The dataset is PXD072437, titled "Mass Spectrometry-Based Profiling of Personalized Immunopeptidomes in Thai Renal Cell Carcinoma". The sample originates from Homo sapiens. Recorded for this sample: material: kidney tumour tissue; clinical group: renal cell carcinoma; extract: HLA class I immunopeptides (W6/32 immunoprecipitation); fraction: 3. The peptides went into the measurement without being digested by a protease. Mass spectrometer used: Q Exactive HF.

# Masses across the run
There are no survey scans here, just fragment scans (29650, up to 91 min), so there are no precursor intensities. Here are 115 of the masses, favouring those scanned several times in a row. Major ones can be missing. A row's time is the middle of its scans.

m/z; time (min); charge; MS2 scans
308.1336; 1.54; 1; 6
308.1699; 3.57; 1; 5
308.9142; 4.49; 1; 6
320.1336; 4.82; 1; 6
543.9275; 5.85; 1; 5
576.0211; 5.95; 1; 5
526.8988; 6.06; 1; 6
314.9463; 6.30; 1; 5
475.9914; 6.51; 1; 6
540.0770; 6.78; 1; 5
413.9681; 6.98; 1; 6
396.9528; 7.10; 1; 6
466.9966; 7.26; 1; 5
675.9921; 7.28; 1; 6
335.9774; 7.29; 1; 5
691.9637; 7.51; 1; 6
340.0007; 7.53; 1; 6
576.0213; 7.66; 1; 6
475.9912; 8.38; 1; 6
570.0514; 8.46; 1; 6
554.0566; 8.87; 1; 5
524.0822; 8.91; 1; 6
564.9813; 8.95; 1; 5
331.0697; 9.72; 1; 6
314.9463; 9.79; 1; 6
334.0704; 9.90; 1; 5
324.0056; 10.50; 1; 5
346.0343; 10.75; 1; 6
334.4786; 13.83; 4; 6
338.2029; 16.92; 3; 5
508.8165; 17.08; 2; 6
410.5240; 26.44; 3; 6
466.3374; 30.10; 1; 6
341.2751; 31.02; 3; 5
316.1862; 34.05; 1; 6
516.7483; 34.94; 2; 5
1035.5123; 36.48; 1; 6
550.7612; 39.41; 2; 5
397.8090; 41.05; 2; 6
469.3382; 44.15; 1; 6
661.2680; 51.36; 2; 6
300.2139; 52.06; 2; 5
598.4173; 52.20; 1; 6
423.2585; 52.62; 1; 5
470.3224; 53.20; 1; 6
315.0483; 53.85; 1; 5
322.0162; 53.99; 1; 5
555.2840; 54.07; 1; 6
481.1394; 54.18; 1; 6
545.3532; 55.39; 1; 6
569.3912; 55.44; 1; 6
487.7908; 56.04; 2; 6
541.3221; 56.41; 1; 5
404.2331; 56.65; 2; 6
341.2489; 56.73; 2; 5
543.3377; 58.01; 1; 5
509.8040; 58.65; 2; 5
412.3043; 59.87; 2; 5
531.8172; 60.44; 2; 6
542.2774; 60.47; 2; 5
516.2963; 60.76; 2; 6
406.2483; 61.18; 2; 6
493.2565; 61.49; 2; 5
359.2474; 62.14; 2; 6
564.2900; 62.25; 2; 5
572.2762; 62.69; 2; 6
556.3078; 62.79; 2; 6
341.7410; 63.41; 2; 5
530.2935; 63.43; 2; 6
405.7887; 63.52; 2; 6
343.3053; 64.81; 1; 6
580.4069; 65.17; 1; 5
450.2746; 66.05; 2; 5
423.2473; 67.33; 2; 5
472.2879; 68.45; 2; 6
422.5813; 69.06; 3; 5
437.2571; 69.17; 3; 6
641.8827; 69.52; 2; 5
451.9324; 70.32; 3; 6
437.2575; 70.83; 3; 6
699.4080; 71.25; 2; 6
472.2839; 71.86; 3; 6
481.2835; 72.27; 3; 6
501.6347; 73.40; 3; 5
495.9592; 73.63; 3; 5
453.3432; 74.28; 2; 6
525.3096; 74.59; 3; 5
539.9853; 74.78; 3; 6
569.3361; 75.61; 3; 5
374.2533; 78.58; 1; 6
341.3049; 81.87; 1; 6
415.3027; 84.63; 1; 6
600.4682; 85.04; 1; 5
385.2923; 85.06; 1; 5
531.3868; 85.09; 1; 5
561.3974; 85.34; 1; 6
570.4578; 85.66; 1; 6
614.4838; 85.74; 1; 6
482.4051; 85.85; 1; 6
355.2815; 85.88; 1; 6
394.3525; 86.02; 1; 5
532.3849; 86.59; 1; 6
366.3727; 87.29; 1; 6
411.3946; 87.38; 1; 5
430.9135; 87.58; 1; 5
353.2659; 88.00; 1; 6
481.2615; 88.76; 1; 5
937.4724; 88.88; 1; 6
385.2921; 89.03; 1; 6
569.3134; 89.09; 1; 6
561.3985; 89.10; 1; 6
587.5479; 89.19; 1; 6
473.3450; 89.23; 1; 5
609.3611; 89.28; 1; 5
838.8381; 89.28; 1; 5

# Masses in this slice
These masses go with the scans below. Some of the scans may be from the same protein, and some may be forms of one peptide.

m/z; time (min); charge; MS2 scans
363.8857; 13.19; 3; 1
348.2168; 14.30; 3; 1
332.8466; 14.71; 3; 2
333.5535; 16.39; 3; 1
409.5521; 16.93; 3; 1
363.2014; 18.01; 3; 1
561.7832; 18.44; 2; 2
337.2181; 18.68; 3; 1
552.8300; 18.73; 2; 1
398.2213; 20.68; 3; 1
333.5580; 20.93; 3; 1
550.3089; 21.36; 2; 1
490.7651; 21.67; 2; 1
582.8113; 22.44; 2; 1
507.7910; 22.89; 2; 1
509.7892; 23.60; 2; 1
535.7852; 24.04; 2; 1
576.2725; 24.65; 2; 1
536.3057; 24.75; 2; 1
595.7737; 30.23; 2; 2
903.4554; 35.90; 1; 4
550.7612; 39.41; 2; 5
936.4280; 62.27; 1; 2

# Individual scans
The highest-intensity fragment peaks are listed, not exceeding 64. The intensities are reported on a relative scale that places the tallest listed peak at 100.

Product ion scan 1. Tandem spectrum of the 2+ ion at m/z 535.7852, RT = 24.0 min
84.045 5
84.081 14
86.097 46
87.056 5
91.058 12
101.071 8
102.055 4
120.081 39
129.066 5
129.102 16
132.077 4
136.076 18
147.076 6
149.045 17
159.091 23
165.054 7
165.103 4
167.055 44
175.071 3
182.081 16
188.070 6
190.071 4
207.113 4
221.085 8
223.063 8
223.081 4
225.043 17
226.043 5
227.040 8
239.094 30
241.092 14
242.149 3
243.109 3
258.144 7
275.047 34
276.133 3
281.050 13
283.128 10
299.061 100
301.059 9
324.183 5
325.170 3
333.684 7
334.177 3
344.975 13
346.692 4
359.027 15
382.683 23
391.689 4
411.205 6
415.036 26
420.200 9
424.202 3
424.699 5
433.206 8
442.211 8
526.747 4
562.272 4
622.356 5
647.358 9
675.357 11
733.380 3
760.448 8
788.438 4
Suggested sequence: GQRGYLLTY, 90%
Source protein: Alkyldihydroxyacetonephosphate synthase, peroxisomal (AGPS, O00116)
Explained peaks: 86.097 [immonium L/I]; 136.076 [immonium Y]; 182.081 [y1]; 675.357 [b6]; 283.128 [y2]; 647.358 [a6]; 760.448 [a7]; 101.071 [immonium Q]; 84.045 [immonium Q-17]; 562.272 [b5]; 788.438 [b7]

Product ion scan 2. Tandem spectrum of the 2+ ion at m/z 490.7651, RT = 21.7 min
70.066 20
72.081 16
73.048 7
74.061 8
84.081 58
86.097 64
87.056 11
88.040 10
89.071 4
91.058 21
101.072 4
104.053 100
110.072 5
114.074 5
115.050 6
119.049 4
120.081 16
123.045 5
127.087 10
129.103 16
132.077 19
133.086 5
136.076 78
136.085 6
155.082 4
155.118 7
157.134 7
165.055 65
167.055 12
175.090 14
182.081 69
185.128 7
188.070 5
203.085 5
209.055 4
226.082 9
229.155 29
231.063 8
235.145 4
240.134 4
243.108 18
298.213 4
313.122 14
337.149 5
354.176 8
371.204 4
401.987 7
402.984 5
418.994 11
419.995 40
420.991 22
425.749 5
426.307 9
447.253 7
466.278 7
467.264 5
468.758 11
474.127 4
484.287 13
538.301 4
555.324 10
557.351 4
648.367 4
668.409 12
Suggested sequence: NQKLIAMY, 98%
Source protein: WD repeat-containing protein 11 (WDR11, Q9BZH6)
Explained peaks: 104.053 [immonium M]; 136.076 [immonium Y]; 182.081 [y1]; 86.097 [immonium L/I]; 84.081 [immonium K-17]; 243.108 [b2]; 313.122 [y2]; 175.090 [internal-AM-28]; 484.287 [b4]; 668.409 [b6]; 87.056 [a1]; 226.082 [b2-17]; 426.307 [internal-KLIA]; 354.176 [b3-17]; 185.128 [internal-IA]; 466.278 [b4-18]; 157.134 [internal-IA-28]; 467.264 [b4-17]; 203.085 [internal-AM]; 371.204 [b3]; 101.072 [immonium Q]; 298.213 [internal-LIA]

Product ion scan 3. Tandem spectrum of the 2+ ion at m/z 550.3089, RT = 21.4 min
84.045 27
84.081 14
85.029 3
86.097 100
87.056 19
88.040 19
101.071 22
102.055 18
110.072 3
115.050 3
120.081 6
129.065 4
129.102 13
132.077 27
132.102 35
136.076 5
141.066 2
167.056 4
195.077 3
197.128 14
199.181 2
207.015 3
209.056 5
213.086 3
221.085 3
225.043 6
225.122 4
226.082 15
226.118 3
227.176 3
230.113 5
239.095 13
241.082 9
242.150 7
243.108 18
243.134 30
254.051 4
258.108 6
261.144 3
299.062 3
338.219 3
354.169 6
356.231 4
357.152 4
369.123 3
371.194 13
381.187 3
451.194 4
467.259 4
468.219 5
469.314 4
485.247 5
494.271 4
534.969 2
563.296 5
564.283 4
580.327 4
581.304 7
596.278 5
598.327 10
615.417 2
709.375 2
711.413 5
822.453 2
Suggested sequence: NQNKLIQEL, 99%
Source protein: Early endosome antigen 1 (EEA1, Q15075)
Explained peaks: 86.097 [immonium L/I]; 132.102 [y1]; 243.134 [y2-18]; 84.045 [immonium E-18]; 101.071 [immonium Q]; 87.056 [a1]; 243.108 [b2]; 102.055 [immonium E]; 226.082 [b2-17]; 84.081 [immonium K-17]; 371.194 [y3-18]; 598.327 [b5]; 242.150 [internal-IQ]; 581.304 [b5-17]; 258.108 [internal-QE]; 485.247 [b4]; 711.413 [b6]; 230.113 [internal-QE-28]; 468.219 [b4-17]; 356.231 [internal-NKL]; 357.152 [b3]; 469.314 [internal-NKLI]; 261.144 [y2]; 227.176 [internal-LI]; 199.181 [internal-LI-28]; 822.453 [b7-17]

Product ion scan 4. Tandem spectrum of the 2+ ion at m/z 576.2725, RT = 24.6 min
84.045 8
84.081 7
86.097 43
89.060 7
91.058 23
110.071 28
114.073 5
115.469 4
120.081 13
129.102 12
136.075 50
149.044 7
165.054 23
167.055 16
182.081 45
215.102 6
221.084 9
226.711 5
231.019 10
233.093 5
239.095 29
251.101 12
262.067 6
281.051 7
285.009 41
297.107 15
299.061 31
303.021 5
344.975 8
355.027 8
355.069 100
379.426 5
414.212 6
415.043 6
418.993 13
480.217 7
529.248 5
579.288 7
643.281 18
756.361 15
Suggested sequence: YLHDNIVDY, 99%
Source protein: 5-phosphohydroxy-L-lysine phospho-lyase (PHYKPL, Q8IUZ5)
Explained peaks: 136.075 [immonium Y]; 182.081 [y1]; 86.097 [immonium L/I]; 110.071 [immonium H]; 643.281 [b5]; 297.107 [y2]; 756.361 [b6]; 480.217 [internal-LHDN]; 414.212 [b3]

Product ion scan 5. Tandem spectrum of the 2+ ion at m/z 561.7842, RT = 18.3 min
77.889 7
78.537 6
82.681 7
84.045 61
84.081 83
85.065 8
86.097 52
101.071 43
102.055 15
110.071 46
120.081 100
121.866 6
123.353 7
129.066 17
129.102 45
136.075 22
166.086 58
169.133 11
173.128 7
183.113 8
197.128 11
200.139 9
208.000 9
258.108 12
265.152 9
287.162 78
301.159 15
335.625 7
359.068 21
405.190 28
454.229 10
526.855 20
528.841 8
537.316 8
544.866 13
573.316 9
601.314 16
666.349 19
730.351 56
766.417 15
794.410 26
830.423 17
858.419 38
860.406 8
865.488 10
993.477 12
Suggested sequence: RTM[Oxidation]PVEQVF, 99%
Source protein: Receptor-type tyrosine-protein phosphatase F (PTPRF, P10586)
Explained peaks: 120.081 [immonium F]; 84.045 [immonium E-18]; 166.086 [y1]; 730.351 [b6]; 101.071 [immonium Q]; 858.419 [b7]; 405.190 [b3]; 794.410 [b7-64]; 601.314 [b5]; 301.159 [b5^2+]; 102.055 [immonium E]; 454.229 [internal-PVEQ]; 265.152 [y2]; 573.316 [a5]; 537.316 [b5-64]

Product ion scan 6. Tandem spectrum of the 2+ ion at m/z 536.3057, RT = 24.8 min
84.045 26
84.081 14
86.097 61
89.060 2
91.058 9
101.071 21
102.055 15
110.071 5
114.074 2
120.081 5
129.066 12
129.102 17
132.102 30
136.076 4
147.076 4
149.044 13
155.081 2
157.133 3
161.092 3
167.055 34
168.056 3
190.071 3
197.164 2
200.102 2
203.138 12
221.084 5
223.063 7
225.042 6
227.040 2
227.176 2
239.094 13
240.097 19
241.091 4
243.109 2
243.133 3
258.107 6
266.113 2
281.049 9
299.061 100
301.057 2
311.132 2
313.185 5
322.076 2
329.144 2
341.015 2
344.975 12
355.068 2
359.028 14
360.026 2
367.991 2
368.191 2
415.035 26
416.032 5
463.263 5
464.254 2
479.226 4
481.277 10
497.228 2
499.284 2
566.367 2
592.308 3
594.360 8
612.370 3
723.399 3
Suggested sequence: EQKLLEQAL, 99%
Source protein: DnaJ homolog subfamily C member 2 (DNAJC2, Q99543)
Explained peaks: 86.097 [immonium L/I]; 132.102 [y1]; 84.045 [immonium E-18]; 101.071 [immonium Q]; 240.097 [b2-18]; 102.055 [a1]; 84.081 [immonium K-17]; 203.138 [y2]; 481.277 [b4-18]; 594.360 [b5-18]; 258.107 [b2]; 313.185 [y3-18]; 612.370 [b5]; 723.399 [b6-18]; 368.191 [b3-18]; 499.284 [b4]; 311.132 [internal-EQA-18]; 329.144 [internal-EQA]

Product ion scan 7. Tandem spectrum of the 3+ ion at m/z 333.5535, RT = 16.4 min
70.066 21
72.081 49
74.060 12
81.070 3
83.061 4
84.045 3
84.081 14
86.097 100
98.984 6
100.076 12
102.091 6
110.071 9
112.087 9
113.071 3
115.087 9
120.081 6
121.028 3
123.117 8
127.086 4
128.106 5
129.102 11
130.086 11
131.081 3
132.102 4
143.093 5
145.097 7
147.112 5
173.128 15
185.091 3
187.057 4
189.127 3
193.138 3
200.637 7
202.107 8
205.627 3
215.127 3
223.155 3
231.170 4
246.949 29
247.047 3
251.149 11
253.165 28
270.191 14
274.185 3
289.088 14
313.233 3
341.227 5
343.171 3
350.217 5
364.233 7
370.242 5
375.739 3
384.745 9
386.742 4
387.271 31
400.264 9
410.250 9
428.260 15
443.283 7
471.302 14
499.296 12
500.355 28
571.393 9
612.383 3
Suggested sequence: IRASALRVL, 99%
Source protein: AP-3 complex subunit beta-1 (AP3B1, O00203) (or a close relative)
Explained peaks: 86.097 [immonium L/I]; 72.081 [immonium V]; 387.271 [y3]; 253.165 [b2-17]; 500.355 [y4]; 428.260 [b4]; 270.191 [b2]; 471.302 [a5]; 499.296 [b5]; 384.745 [b7^2+]; 571.393 [y5]; 400.264 [a4]; 112.087 [immonium R-17]; 410.250 [b4-18]; 443.283 [y8^2+]; 341.227 [b3]; 370.242 [y3-17]; 132.102 [y1]; 127.086 [b2-17^2+]; 231.170 [y2]; 313.233 [a3]; 375.739 [b7-18^2+]; 612.383 [b6]; 205.627 [b4-18^2+]

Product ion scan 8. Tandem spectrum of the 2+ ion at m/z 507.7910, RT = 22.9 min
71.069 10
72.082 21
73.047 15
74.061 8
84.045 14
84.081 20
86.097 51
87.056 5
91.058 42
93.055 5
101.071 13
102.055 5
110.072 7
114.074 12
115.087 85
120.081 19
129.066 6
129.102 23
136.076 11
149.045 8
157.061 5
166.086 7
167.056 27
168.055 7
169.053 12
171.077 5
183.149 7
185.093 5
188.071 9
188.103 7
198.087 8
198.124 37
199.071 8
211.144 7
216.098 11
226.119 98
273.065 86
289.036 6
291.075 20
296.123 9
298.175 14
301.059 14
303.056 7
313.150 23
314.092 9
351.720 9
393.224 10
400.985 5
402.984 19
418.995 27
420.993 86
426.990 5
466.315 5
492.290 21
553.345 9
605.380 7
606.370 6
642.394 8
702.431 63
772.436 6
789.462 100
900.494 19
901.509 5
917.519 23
Suggested sequence: PQSPIVRAF, 99%
Source protein: Glycosylated lysosomal membrane protein (GLMP, Q8WWB7)
Explained peaks: 789.462 [y7]; 226.119 [b2]; 702.431 [y6]; 86.097 [immonium L/I]; 198.124 [a2]; 917.519 [y8]; 313.150 [b3]; 492.290 [y4]; 72.082 [immonium V]; 120.081 [immonium F]; 900.494 [y8-17]; 298.175 [internal-SPI]; 84.045 [immonium Q-17]; 101.071 [immonium Q]; 216.098 [internal-QS]; 393.224 [y3]; 296.123 [b3-17]; 351.720 [y6^2+]; 198.087 [internal-QS-18]; 166.086 [y1]; 183.149 [internal-PI-28]; 605.380 [y5]; 188.103 [internal-QS-28]; 211.144 [internal-PI]; 772.436 [y7-17]; 466.315 [internal-PIVR]; 185.093 [internal-SP]

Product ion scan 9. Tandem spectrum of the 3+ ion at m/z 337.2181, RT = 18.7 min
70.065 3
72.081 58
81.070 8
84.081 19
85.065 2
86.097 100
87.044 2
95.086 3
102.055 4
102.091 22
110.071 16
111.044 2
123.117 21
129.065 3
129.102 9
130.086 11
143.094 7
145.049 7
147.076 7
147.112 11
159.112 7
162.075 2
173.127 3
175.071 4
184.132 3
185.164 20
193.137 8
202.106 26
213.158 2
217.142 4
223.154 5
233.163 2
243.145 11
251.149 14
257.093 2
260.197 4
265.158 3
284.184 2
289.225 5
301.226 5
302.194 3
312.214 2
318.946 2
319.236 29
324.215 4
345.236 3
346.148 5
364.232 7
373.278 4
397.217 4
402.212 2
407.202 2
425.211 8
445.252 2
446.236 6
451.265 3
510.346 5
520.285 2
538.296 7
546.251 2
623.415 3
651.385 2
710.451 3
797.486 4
Suggested sequence: LVSSLHLLK, 99%
Source protein: Coatomer subunit gamma-1 (COPG1, Q9Y678)
Explained peaks: 86.097 [immonium L/I]; 72.081 [immonium V]; 185.164 [a2]; 84.081 [immonium K-17]; 110.071 [immonium H]; 251.149 [internal-LH]; 147.112 [y1]; 130.086 [y1-17]; 129.102 [y1-18]; 425.211 [internal-SSLH]; 364.232 [internal-LHL]; 147.076 [internal-SS-28]; 223.154 [internal-LH-28]; 175.071 [internal-SS]; 260.197 [y2]; 373.278 [y3]; 797.486 [y7]; 623.415 [y5]; 451.265 [internal-SLHL]; 710.451 [y6]; 213.158 [b2]; 312.214 [y5^2+]

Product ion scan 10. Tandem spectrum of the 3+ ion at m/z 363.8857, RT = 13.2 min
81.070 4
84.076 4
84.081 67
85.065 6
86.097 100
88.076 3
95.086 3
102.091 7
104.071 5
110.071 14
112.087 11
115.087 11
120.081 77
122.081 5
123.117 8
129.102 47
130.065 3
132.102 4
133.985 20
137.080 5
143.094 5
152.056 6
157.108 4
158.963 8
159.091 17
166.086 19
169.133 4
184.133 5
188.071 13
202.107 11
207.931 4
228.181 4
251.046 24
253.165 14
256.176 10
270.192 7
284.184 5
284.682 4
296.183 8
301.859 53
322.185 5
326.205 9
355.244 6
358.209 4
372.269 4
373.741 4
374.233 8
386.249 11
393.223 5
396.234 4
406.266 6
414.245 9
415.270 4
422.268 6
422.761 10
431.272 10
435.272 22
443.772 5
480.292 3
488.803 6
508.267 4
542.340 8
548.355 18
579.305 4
Suggested sequence: RVVRAFRW, 95%
Source protein: KICSTOR complex protein ITFG2 (ITFG2, Q969R8)
Explained peaks: 120.081 [b2-17^2+]; 159.091 [immonium W]; 112.087 [immonium R-17]; 256.176 [b2]; 355.244 [b3]; 358.209 [p-17^3+]; 228.181 [a2]; 508.267 [y3]; 579.305 [y4]

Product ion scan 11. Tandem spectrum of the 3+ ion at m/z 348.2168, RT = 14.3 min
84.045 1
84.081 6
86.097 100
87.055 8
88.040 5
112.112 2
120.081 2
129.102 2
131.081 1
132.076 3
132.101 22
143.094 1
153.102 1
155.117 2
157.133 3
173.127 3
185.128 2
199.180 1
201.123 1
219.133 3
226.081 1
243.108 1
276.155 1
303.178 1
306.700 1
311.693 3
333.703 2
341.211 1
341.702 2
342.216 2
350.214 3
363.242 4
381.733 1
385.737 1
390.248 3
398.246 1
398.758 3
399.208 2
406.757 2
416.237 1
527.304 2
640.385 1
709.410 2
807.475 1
Suggested sequence: NQRKLLASL, 99%
Source protein: Transcription intermediary factor 1-beta (TRIM28, Q13263)
Explained peaks: 86.097 [immonium L/I]; 132.101 [y1]; 87.055 [a1]; 84.081 [immonium K-17]; 311.693 [b5-18^2+]; 219.133 [y2]; 157.133 [internal-LA-28]; 342.216 [p-18^3+]; 399.208 [b3]; 185.128 [internal-LA]; 527.304 [b4]; 807.475 [b7-17]; 640.385 [b5]; 243.108 [b2]; 226.081 [b2-17]; 201.123 [y2-18]; 84.045 [immonium Q-17]

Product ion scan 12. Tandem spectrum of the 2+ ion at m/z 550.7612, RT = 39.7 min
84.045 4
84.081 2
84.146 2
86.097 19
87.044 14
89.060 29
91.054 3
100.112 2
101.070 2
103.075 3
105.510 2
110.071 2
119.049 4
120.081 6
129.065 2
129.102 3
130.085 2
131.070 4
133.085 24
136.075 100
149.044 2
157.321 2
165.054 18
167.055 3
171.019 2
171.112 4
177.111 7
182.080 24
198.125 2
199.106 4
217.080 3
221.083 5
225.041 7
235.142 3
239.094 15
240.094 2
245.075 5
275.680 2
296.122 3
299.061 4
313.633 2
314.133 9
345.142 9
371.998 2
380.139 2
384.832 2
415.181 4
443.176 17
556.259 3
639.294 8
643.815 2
Suggested sequence: PTDEITVYY, 99%
Source protein: Isoleucine--tRNA ligase, cytoplasmic (IARS1, P41252)
Explained peaks: 136.075 [immonium Y]; 182.080 [y1]; 86.097 [immonium L/I]; 443.176 [b4]; 314.133 [b3]; 345.142 [y2]; 639.294 [b6-18]; 245.075 [internal-DE]; 171.112 [a2]; 415.181 [a4]; 199.106 [b2]; 84.045 [immonium E-18]; 556.259 [b5]; 296.122 [b3-18]; 217.080 [internal-TD]

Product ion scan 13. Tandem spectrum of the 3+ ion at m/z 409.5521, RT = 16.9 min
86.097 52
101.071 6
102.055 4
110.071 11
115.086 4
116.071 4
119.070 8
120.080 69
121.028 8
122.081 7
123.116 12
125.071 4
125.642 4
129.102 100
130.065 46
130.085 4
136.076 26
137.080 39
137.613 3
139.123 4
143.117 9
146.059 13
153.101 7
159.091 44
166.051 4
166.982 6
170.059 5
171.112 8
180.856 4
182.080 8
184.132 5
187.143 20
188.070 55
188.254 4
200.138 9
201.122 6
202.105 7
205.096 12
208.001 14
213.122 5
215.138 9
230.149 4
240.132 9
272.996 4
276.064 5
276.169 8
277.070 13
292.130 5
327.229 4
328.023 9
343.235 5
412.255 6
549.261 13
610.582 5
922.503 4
Suggested sequence: KTLSTFKESW, 99%
Source protein: Transmembrane protein 35B (TMEM35B, Q8NCS4)
Explained peaks: 120.080 [immonium F]; 86.097 [immonium L/I]; 159.091 [immonium W]; 549.261 [y4]; 205.096 [y1]; 412.255 [b4-18]; 343.235 [b3]; 213.122 [b2-17]; 292.130 [y2]; 102.055 [immonium E]; 230.149 [b2]

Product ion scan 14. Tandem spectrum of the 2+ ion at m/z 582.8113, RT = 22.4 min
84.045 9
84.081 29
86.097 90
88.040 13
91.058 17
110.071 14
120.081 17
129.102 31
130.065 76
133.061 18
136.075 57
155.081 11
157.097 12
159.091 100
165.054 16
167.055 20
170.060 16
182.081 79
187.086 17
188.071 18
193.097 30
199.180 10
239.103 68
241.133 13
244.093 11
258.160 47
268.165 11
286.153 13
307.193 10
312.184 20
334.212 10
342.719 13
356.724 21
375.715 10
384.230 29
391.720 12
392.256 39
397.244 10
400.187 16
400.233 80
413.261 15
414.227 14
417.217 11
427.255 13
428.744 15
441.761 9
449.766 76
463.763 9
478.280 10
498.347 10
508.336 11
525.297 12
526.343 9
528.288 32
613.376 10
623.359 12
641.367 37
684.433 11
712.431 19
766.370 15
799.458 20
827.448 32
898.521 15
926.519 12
Suggested sequence: DQRKLWVGY, 99%
Source protein: Integral membrane protein DGCR2/IDD (DGCR2, P98153)
Explained peaks: 159.091 [immonium W]; 86.097 [immonium L/I]; 182.081 [y1]; 239.103 [y2]; 136.075 [immonium Y]; 641.367 [b5]; 528.288 [b4]; 827.448 [b6]; 84.081 [immonium K-17]; 799.458 [a6]; 312.184 [b5-18^2+]; 898.521 [a7]; 413.261 [internal-QRK]; 414.227 [b6^2+]; 88.040 [a1]; 525.297 [y8^2+]; 926.519 [b7]; 623.359 [b5-18]; 244.093 [b2]; 613.376 [a5]; 463.763 [b7^2+]; 526.343 [internal-QRKL]; 84.045 [immonium Q-17]

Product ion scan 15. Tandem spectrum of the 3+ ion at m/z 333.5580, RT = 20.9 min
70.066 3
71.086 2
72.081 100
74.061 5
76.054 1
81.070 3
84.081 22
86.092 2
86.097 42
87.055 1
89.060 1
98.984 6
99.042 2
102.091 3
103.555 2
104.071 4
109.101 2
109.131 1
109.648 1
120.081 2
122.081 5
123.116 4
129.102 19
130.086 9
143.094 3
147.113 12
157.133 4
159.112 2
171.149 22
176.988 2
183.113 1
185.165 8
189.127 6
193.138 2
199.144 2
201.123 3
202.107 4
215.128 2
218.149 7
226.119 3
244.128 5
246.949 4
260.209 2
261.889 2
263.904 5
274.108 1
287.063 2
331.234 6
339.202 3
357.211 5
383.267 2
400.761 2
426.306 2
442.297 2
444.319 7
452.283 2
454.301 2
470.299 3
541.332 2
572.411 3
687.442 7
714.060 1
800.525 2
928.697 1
Suggested sequence: VVLDKLLAK, 99%
Source protein: SWI/SNF-related matrix-associated actin-dependent regulator of chromatin subfamily A member 1 (SMARCA1, P28370)
Explained peaks: 72.081 [immonium V]; 86.097 [immonium L/I]; 84.081 [immonium K-17]; 171.149 [a2]; 129.102 [y1-18]; 147.113 [y1]; 130.086 [y1-17]; 218.149 [y2]; 687.442 [y6]; 444.319 [y4]; 331.234 [y3]; 244.128 [internal-DK]; 74.061 [y1^2+]; 357.211 [internal-LDK]; 470.299 [internal-LDKL]; 201.123 [y2-17]; 572.411 [y5]; 199.144 [b2]; 426.306 [y4-18]; 400.761 [y7^2+]; 800.525 [y7]

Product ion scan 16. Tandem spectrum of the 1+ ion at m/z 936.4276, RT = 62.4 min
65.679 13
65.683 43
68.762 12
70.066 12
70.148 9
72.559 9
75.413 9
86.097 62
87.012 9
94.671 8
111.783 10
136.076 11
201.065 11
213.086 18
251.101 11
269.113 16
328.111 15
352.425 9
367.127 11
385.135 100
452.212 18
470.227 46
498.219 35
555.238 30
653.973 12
Suggested sequence: [Gln->pyro-Glu]-QTDGLGLSY, 99%
Source protein: Gelsolin (GSN, P06396)
Explained peaks: 385.135 [b4]; 86.097 [immonium L/I]; 470.227 [a5]; 498.219 [b5]; 555.238 [b6]; 213.086 [b2]; 269.113 [y2]; 328.111 [b3]; 251.101 [y2-18]; 136.076 [immonium Y]; 367.127 [b4-18]

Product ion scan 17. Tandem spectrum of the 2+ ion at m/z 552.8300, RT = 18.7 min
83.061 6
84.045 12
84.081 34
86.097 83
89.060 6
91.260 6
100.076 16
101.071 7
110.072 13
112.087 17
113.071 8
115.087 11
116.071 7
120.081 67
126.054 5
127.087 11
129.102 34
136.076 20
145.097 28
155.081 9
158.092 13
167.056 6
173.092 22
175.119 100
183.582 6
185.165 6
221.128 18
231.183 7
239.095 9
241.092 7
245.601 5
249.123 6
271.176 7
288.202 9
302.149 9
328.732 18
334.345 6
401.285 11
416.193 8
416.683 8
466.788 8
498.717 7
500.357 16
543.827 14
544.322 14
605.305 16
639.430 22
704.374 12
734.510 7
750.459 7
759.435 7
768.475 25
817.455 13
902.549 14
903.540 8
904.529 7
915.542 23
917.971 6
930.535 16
Suggested sequence: ATFERVLLR, 99%
Source protein: Guanylate cyclase soluble subunit alpha-2 (GUCY1A2, P33402)
Explained peaks: 175.119 [y1]; 86.097 [immonium L/I]; 120.081 [immonium F]; 145.097 [a2]; 768.475 [y6-17]; 915.542 [y7-17]; 639.430 [y5-17]; 173.092 [b2]; 221.128 [internal-TF-28]; 328.732 [y5^2+]; 112.087 [immonium R-17]; 930.535 [b8]; 500.357 [y4]; 605.305 [b5]; 544.322 [p-17^2+]; 543.827 [p-18^2+]; 902.549 [a8]; 158.092 [y1-17]; 817.455 [b7]; 84.045 [immonium E-18]; 704.374 [b6]; 401.285 [y3]; 288.202 [y2]; 302.149 [b3-18]; 155.081 [b2-18]; 466.788 [y7^2+]; 271.176 [y2-17]; 249.123 [internal-TF]

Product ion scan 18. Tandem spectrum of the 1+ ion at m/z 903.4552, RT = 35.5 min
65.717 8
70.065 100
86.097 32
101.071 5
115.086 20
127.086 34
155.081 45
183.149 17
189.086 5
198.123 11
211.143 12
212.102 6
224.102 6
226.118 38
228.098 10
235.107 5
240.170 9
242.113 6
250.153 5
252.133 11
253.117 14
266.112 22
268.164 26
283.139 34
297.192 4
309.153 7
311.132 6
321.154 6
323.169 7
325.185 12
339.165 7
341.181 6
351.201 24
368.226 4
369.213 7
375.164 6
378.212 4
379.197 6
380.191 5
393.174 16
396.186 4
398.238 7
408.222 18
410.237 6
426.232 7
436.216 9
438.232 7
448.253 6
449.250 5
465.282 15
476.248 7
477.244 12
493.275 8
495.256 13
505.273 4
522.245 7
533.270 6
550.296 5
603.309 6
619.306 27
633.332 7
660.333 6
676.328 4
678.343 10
Suggested sequence: PQGPLGTSF, 99%
Source protein: Thioredoxin-interacting protein (TXNIP, Q9H3M7)
Explained peaks: 70.065 [immonium P]; 226.118 [b2]; 283.139 [b3]; 86.097 [immonium L/I]; 268.164 [internal-GPL]; 393.174 [y4-18]; 465.282 [a5]; 253.117 [y2]; 325.185 [internal-GPLG]; 198.123 [a2]; 678.343 [y7]; 493.275 [b5]; 369.213 [internal-PLGT]; 633.332 [b7-18]; 476.248 [b5-17]; 533.270 [b6-17]; 660.333 [y7-18]; 603.309 [y6-18]; 101.071 [immonium Q]; 550.296 [b6]; 235.107 [y2-18]; 380.191 [b4]

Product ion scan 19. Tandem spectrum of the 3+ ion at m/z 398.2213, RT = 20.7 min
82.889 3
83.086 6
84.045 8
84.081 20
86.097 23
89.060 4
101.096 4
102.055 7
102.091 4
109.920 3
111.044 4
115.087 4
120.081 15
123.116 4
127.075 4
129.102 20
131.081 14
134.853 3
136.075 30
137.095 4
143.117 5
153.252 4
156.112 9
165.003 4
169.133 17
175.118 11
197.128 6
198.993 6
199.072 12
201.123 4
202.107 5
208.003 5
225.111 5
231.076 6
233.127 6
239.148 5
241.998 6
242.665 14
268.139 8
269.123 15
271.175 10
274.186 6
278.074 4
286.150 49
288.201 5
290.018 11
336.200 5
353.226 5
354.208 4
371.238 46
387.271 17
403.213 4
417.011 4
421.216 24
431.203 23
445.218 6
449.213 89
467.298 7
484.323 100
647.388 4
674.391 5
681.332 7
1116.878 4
Suggested sequence: ERYPYPVRL, 99%
Source protein: Coiled-coil domain-containing protein 80 (CCDC80, Q76M96)
Explained peaks: 484.323 [y4]; 449.213 [b3]; 286.150 [b2]; 136.075 [immonium Y]; 421.216 [a3]; 431.203 [b3-18]; 86.097 [immonium L/I]; 387.271 [y3]; 169.133 [internal-PV-28]; 269.123 [b2-17]; 242.665 [y4^2+]; 271.175 [y2-17]; 84.045 [immonium E-18]; 268.139 [b2-18]; 467.298 [y4-17]; 102.055 [a1]; 197.128 [internal-PV]; 225.111 [b3^2+]; 353.226 [internal-PVR]; 288.201 [y2]; 647.388 [y5]

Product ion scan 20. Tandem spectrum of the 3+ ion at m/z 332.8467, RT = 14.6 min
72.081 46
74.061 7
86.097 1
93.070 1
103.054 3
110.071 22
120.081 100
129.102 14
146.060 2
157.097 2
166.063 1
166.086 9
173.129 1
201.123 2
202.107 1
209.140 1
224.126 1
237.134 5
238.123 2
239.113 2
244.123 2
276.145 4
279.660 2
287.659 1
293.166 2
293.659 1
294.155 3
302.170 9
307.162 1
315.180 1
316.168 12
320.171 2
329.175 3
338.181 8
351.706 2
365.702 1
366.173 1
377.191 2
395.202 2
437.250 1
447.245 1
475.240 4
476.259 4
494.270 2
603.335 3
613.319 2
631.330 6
Suggested sequence: GVHTVHVTF, 99%
Source protein: Filamin-A (FLNA, P21333)
Explained peaks: 120.081 [immonium F]; 72.081 [immonium V]; 110.071 [immonium H]; 129.102 [a2]; 316.168 [b6^2+]; 166.086 [y1]; 338.181 [internal-VHT]; 74.061 [immonium T]; 631.330 [b6]; 237.134 [internal-VH]; 476.259 [b5-18]; 475.240 [internal-HTVH]; 276.145 [b3-18]; 294.155 [b3]; 603.335 [a6]; 201.123 [internal-TV]; 494.270 [b5]; 320.171 [internal-VHT-18]; 239.113 [internal-HT]; 395.202 [b4]; 377.191 [b4-18]; 613.319 [b6-18]; 157.097 [b2]; 307.162 [b6-18^2+]; 437.250 [internal-VHTV]; 365.702 [b7^2+]; 209.140 [internal-VH-28]; 173.129 [internal-TV-28]

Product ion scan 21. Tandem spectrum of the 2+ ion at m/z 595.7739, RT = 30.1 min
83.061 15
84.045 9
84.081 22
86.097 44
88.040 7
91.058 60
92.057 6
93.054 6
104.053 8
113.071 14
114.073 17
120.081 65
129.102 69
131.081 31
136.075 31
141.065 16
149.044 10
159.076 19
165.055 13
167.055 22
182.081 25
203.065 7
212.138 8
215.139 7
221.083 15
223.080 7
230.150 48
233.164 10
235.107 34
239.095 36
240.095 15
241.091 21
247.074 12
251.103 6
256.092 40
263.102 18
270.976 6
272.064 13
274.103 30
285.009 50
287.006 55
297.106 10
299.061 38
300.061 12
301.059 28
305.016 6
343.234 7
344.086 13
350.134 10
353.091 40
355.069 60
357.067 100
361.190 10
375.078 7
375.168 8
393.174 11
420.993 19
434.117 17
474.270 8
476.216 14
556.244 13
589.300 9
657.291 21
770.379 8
Suggested sequence: ASDFITKMDY, 99%
Source protein: Gelsolin (GSN, P06396)
Explained peaks: 120.081 [immonium F]; 86.097 [immonium L/I]; 256.092 [b3-18]; 131.081 [a2]; 136.075 [immonium Y]; 274.103 [b3]; 182.081 [y1]; 84.081 [immonium K-17]; 657.291 [y5]; 159.076 [b2]; 141.065 [b2-18]; 476.216 [internal-TKMD]; 556.244 [y4]; 361.190 [internal-TKM]; 297.106 [y2]; 350.134 [internal-SDF]; 770.379 [y6]; 104.053 [immonium M]; 375.168 [internal-KMD]; 343.234 [internal-ITK]; 88.040 [immonium D]

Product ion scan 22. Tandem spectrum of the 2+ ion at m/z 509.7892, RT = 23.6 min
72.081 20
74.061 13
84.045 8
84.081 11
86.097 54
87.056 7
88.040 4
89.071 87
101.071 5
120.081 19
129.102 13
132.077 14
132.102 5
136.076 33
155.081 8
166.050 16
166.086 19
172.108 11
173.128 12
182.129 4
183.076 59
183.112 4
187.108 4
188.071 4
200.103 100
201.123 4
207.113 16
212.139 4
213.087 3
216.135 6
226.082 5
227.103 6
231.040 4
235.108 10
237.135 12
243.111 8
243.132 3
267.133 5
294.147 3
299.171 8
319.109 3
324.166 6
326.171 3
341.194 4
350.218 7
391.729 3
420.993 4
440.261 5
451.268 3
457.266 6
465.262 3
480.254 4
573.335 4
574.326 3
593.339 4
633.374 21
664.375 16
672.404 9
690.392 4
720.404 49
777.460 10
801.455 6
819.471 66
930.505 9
Suggested sequence: AQVSPRITF, 99%
Source protein: Proton myo-inositol cotransporter (SLC2A13, Q96QE2)
Explained peaks: 200.103 [b2]; 819.471 [y7]; 183.076 [b2-17]; 86.097 [immonium L/I]; 720.404 [y6]; 633.374 [y5]; 72.081 [immonium V]; 166.086 [y1]; 120.081 [immonium F]; 74.061 [immonium T]; 172.108 [a2]; 930.505 [y8-17]; 84.045 [immonium Q-17]; 299.171 [b3]; 801.455 [y7-18]; 101.071 [immonium Q]; 440.261 [internal-VSPR]; 267.133 [y2]; 341.194 [internal-SPR]; 187.108 [internal-VS]; 465.262 [y8-18^2+]

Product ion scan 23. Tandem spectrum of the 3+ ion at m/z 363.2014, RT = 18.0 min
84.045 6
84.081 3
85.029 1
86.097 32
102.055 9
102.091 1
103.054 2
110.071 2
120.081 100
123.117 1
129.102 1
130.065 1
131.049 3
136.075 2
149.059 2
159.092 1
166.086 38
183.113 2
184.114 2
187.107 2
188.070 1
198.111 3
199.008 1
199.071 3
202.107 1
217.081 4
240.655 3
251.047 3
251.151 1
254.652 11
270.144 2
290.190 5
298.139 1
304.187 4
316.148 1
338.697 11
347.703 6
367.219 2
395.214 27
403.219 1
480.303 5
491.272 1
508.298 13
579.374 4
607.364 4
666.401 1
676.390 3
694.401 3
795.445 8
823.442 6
Suggested sequence: RTHLVSEVF, 99%
Source protein: Polyunsaturated fatty acid 5-lipoxygenase (ALOX5, P09917)
Explained peaks: 120.081 [immonium F]; 166.086 [y1]; 86.097 [immonium L/I]; 395.214 [b3]; 508.298 [b4]; 254.652 [b4^2+]; 338.697 [b6-18^2+]; 102.055 [immonium E]; 795.445 [a7]; 347.703 [b6^2+]; 823.442 [b7]; 84.045 [immonium E-18]; 480.303 [a4]; 304.187 [b5^2+]; 607.364 [b5]; 579.374 [a5]; 217.081 [internal-SE]; 676.390 [b6-18]; 199.071 [internal-SE-18]; 694.401 [b6]; 198.111 [b3^2+]; 187.107 [internal-VS]; 110.071 [immonium H]; 367.219 [a3]; 666.401 [a6]; 403.219 [b7-18^2+]; 298.139 [internal-VSE-18]; 251.151 [internal-HL]; 316.148 [internal-VSE]; 491.272 [b4-17]

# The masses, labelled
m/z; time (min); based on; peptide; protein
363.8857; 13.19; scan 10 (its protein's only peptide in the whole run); RVVRAFRW; ITFG2 (rests on one peptide)
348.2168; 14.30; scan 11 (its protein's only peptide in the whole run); NQRKLLASL; TRIM28 (rests on one peptide)
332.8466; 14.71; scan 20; GVHTVHVTF; FLNA
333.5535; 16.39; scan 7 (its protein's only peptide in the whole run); IRASALRVL; AP3B1 (or a close relative) (rests on one peptide)
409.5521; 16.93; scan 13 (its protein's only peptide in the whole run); KTLSTFKESW; TMEM35B (rests on one peptide)
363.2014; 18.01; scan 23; RTHLVSEVF; ALOX5
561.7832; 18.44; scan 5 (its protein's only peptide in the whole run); RTM[Oxidation]PVEQVF; PTPRF (rests on one peptide)
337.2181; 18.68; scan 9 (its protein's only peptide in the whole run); LVSSLHLLK; COPG1 (rests on one peptide)
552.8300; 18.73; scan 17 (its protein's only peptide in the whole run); ATFERVLLR; GUCY1A2 (rests on one peptide)
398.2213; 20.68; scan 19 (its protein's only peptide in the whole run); ERYPYPVRL; CCDC80 (rests on one peptide)
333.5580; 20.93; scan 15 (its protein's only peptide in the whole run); VVLDKLLAK; SMARCA1 (rests on one peptide)
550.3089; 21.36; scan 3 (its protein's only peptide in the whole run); NQNKLIQEL; EEA1 (rests on one peptide)
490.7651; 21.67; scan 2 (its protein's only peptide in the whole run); NQKLIAMY; WDR11 (rests on one peptide)
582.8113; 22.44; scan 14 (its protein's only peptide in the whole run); DQRKLWVGY; DGCR2 (rests on one peptide)
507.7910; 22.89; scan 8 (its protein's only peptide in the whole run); PQSPIVRAF; GLMP (rests on one peptide)
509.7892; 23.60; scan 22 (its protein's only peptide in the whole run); AQVSPRITF; SLC2A13 (rests on one peptide)
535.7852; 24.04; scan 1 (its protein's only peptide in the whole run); GQRGYLLTY; AGPS (rests on one peptide)
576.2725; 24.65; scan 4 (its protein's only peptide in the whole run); YLHDNIVDY; PHYKPL (rests on one peptide)
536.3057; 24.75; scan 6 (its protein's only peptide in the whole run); EQKLLEQAL; DNAJC2 (rests on one peptide)
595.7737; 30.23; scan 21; ASDFITKMDY; GSN
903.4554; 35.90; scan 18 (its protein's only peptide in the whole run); PQGPLGTSF; TXNIP (rests on one peptide)
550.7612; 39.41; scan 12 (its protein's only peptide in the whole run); PTDEITVYY; IARS1 (rests on one peptide)
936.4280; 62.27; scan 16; [Gln->pyro-Glu]-QTDGLGLSY; GSN

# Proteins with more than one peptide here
- Scans 16 and 21: 2 peptides of Gelsolin (GSN, P06396). These scans cover residues 362-371 and 401-409 of its 782 residues.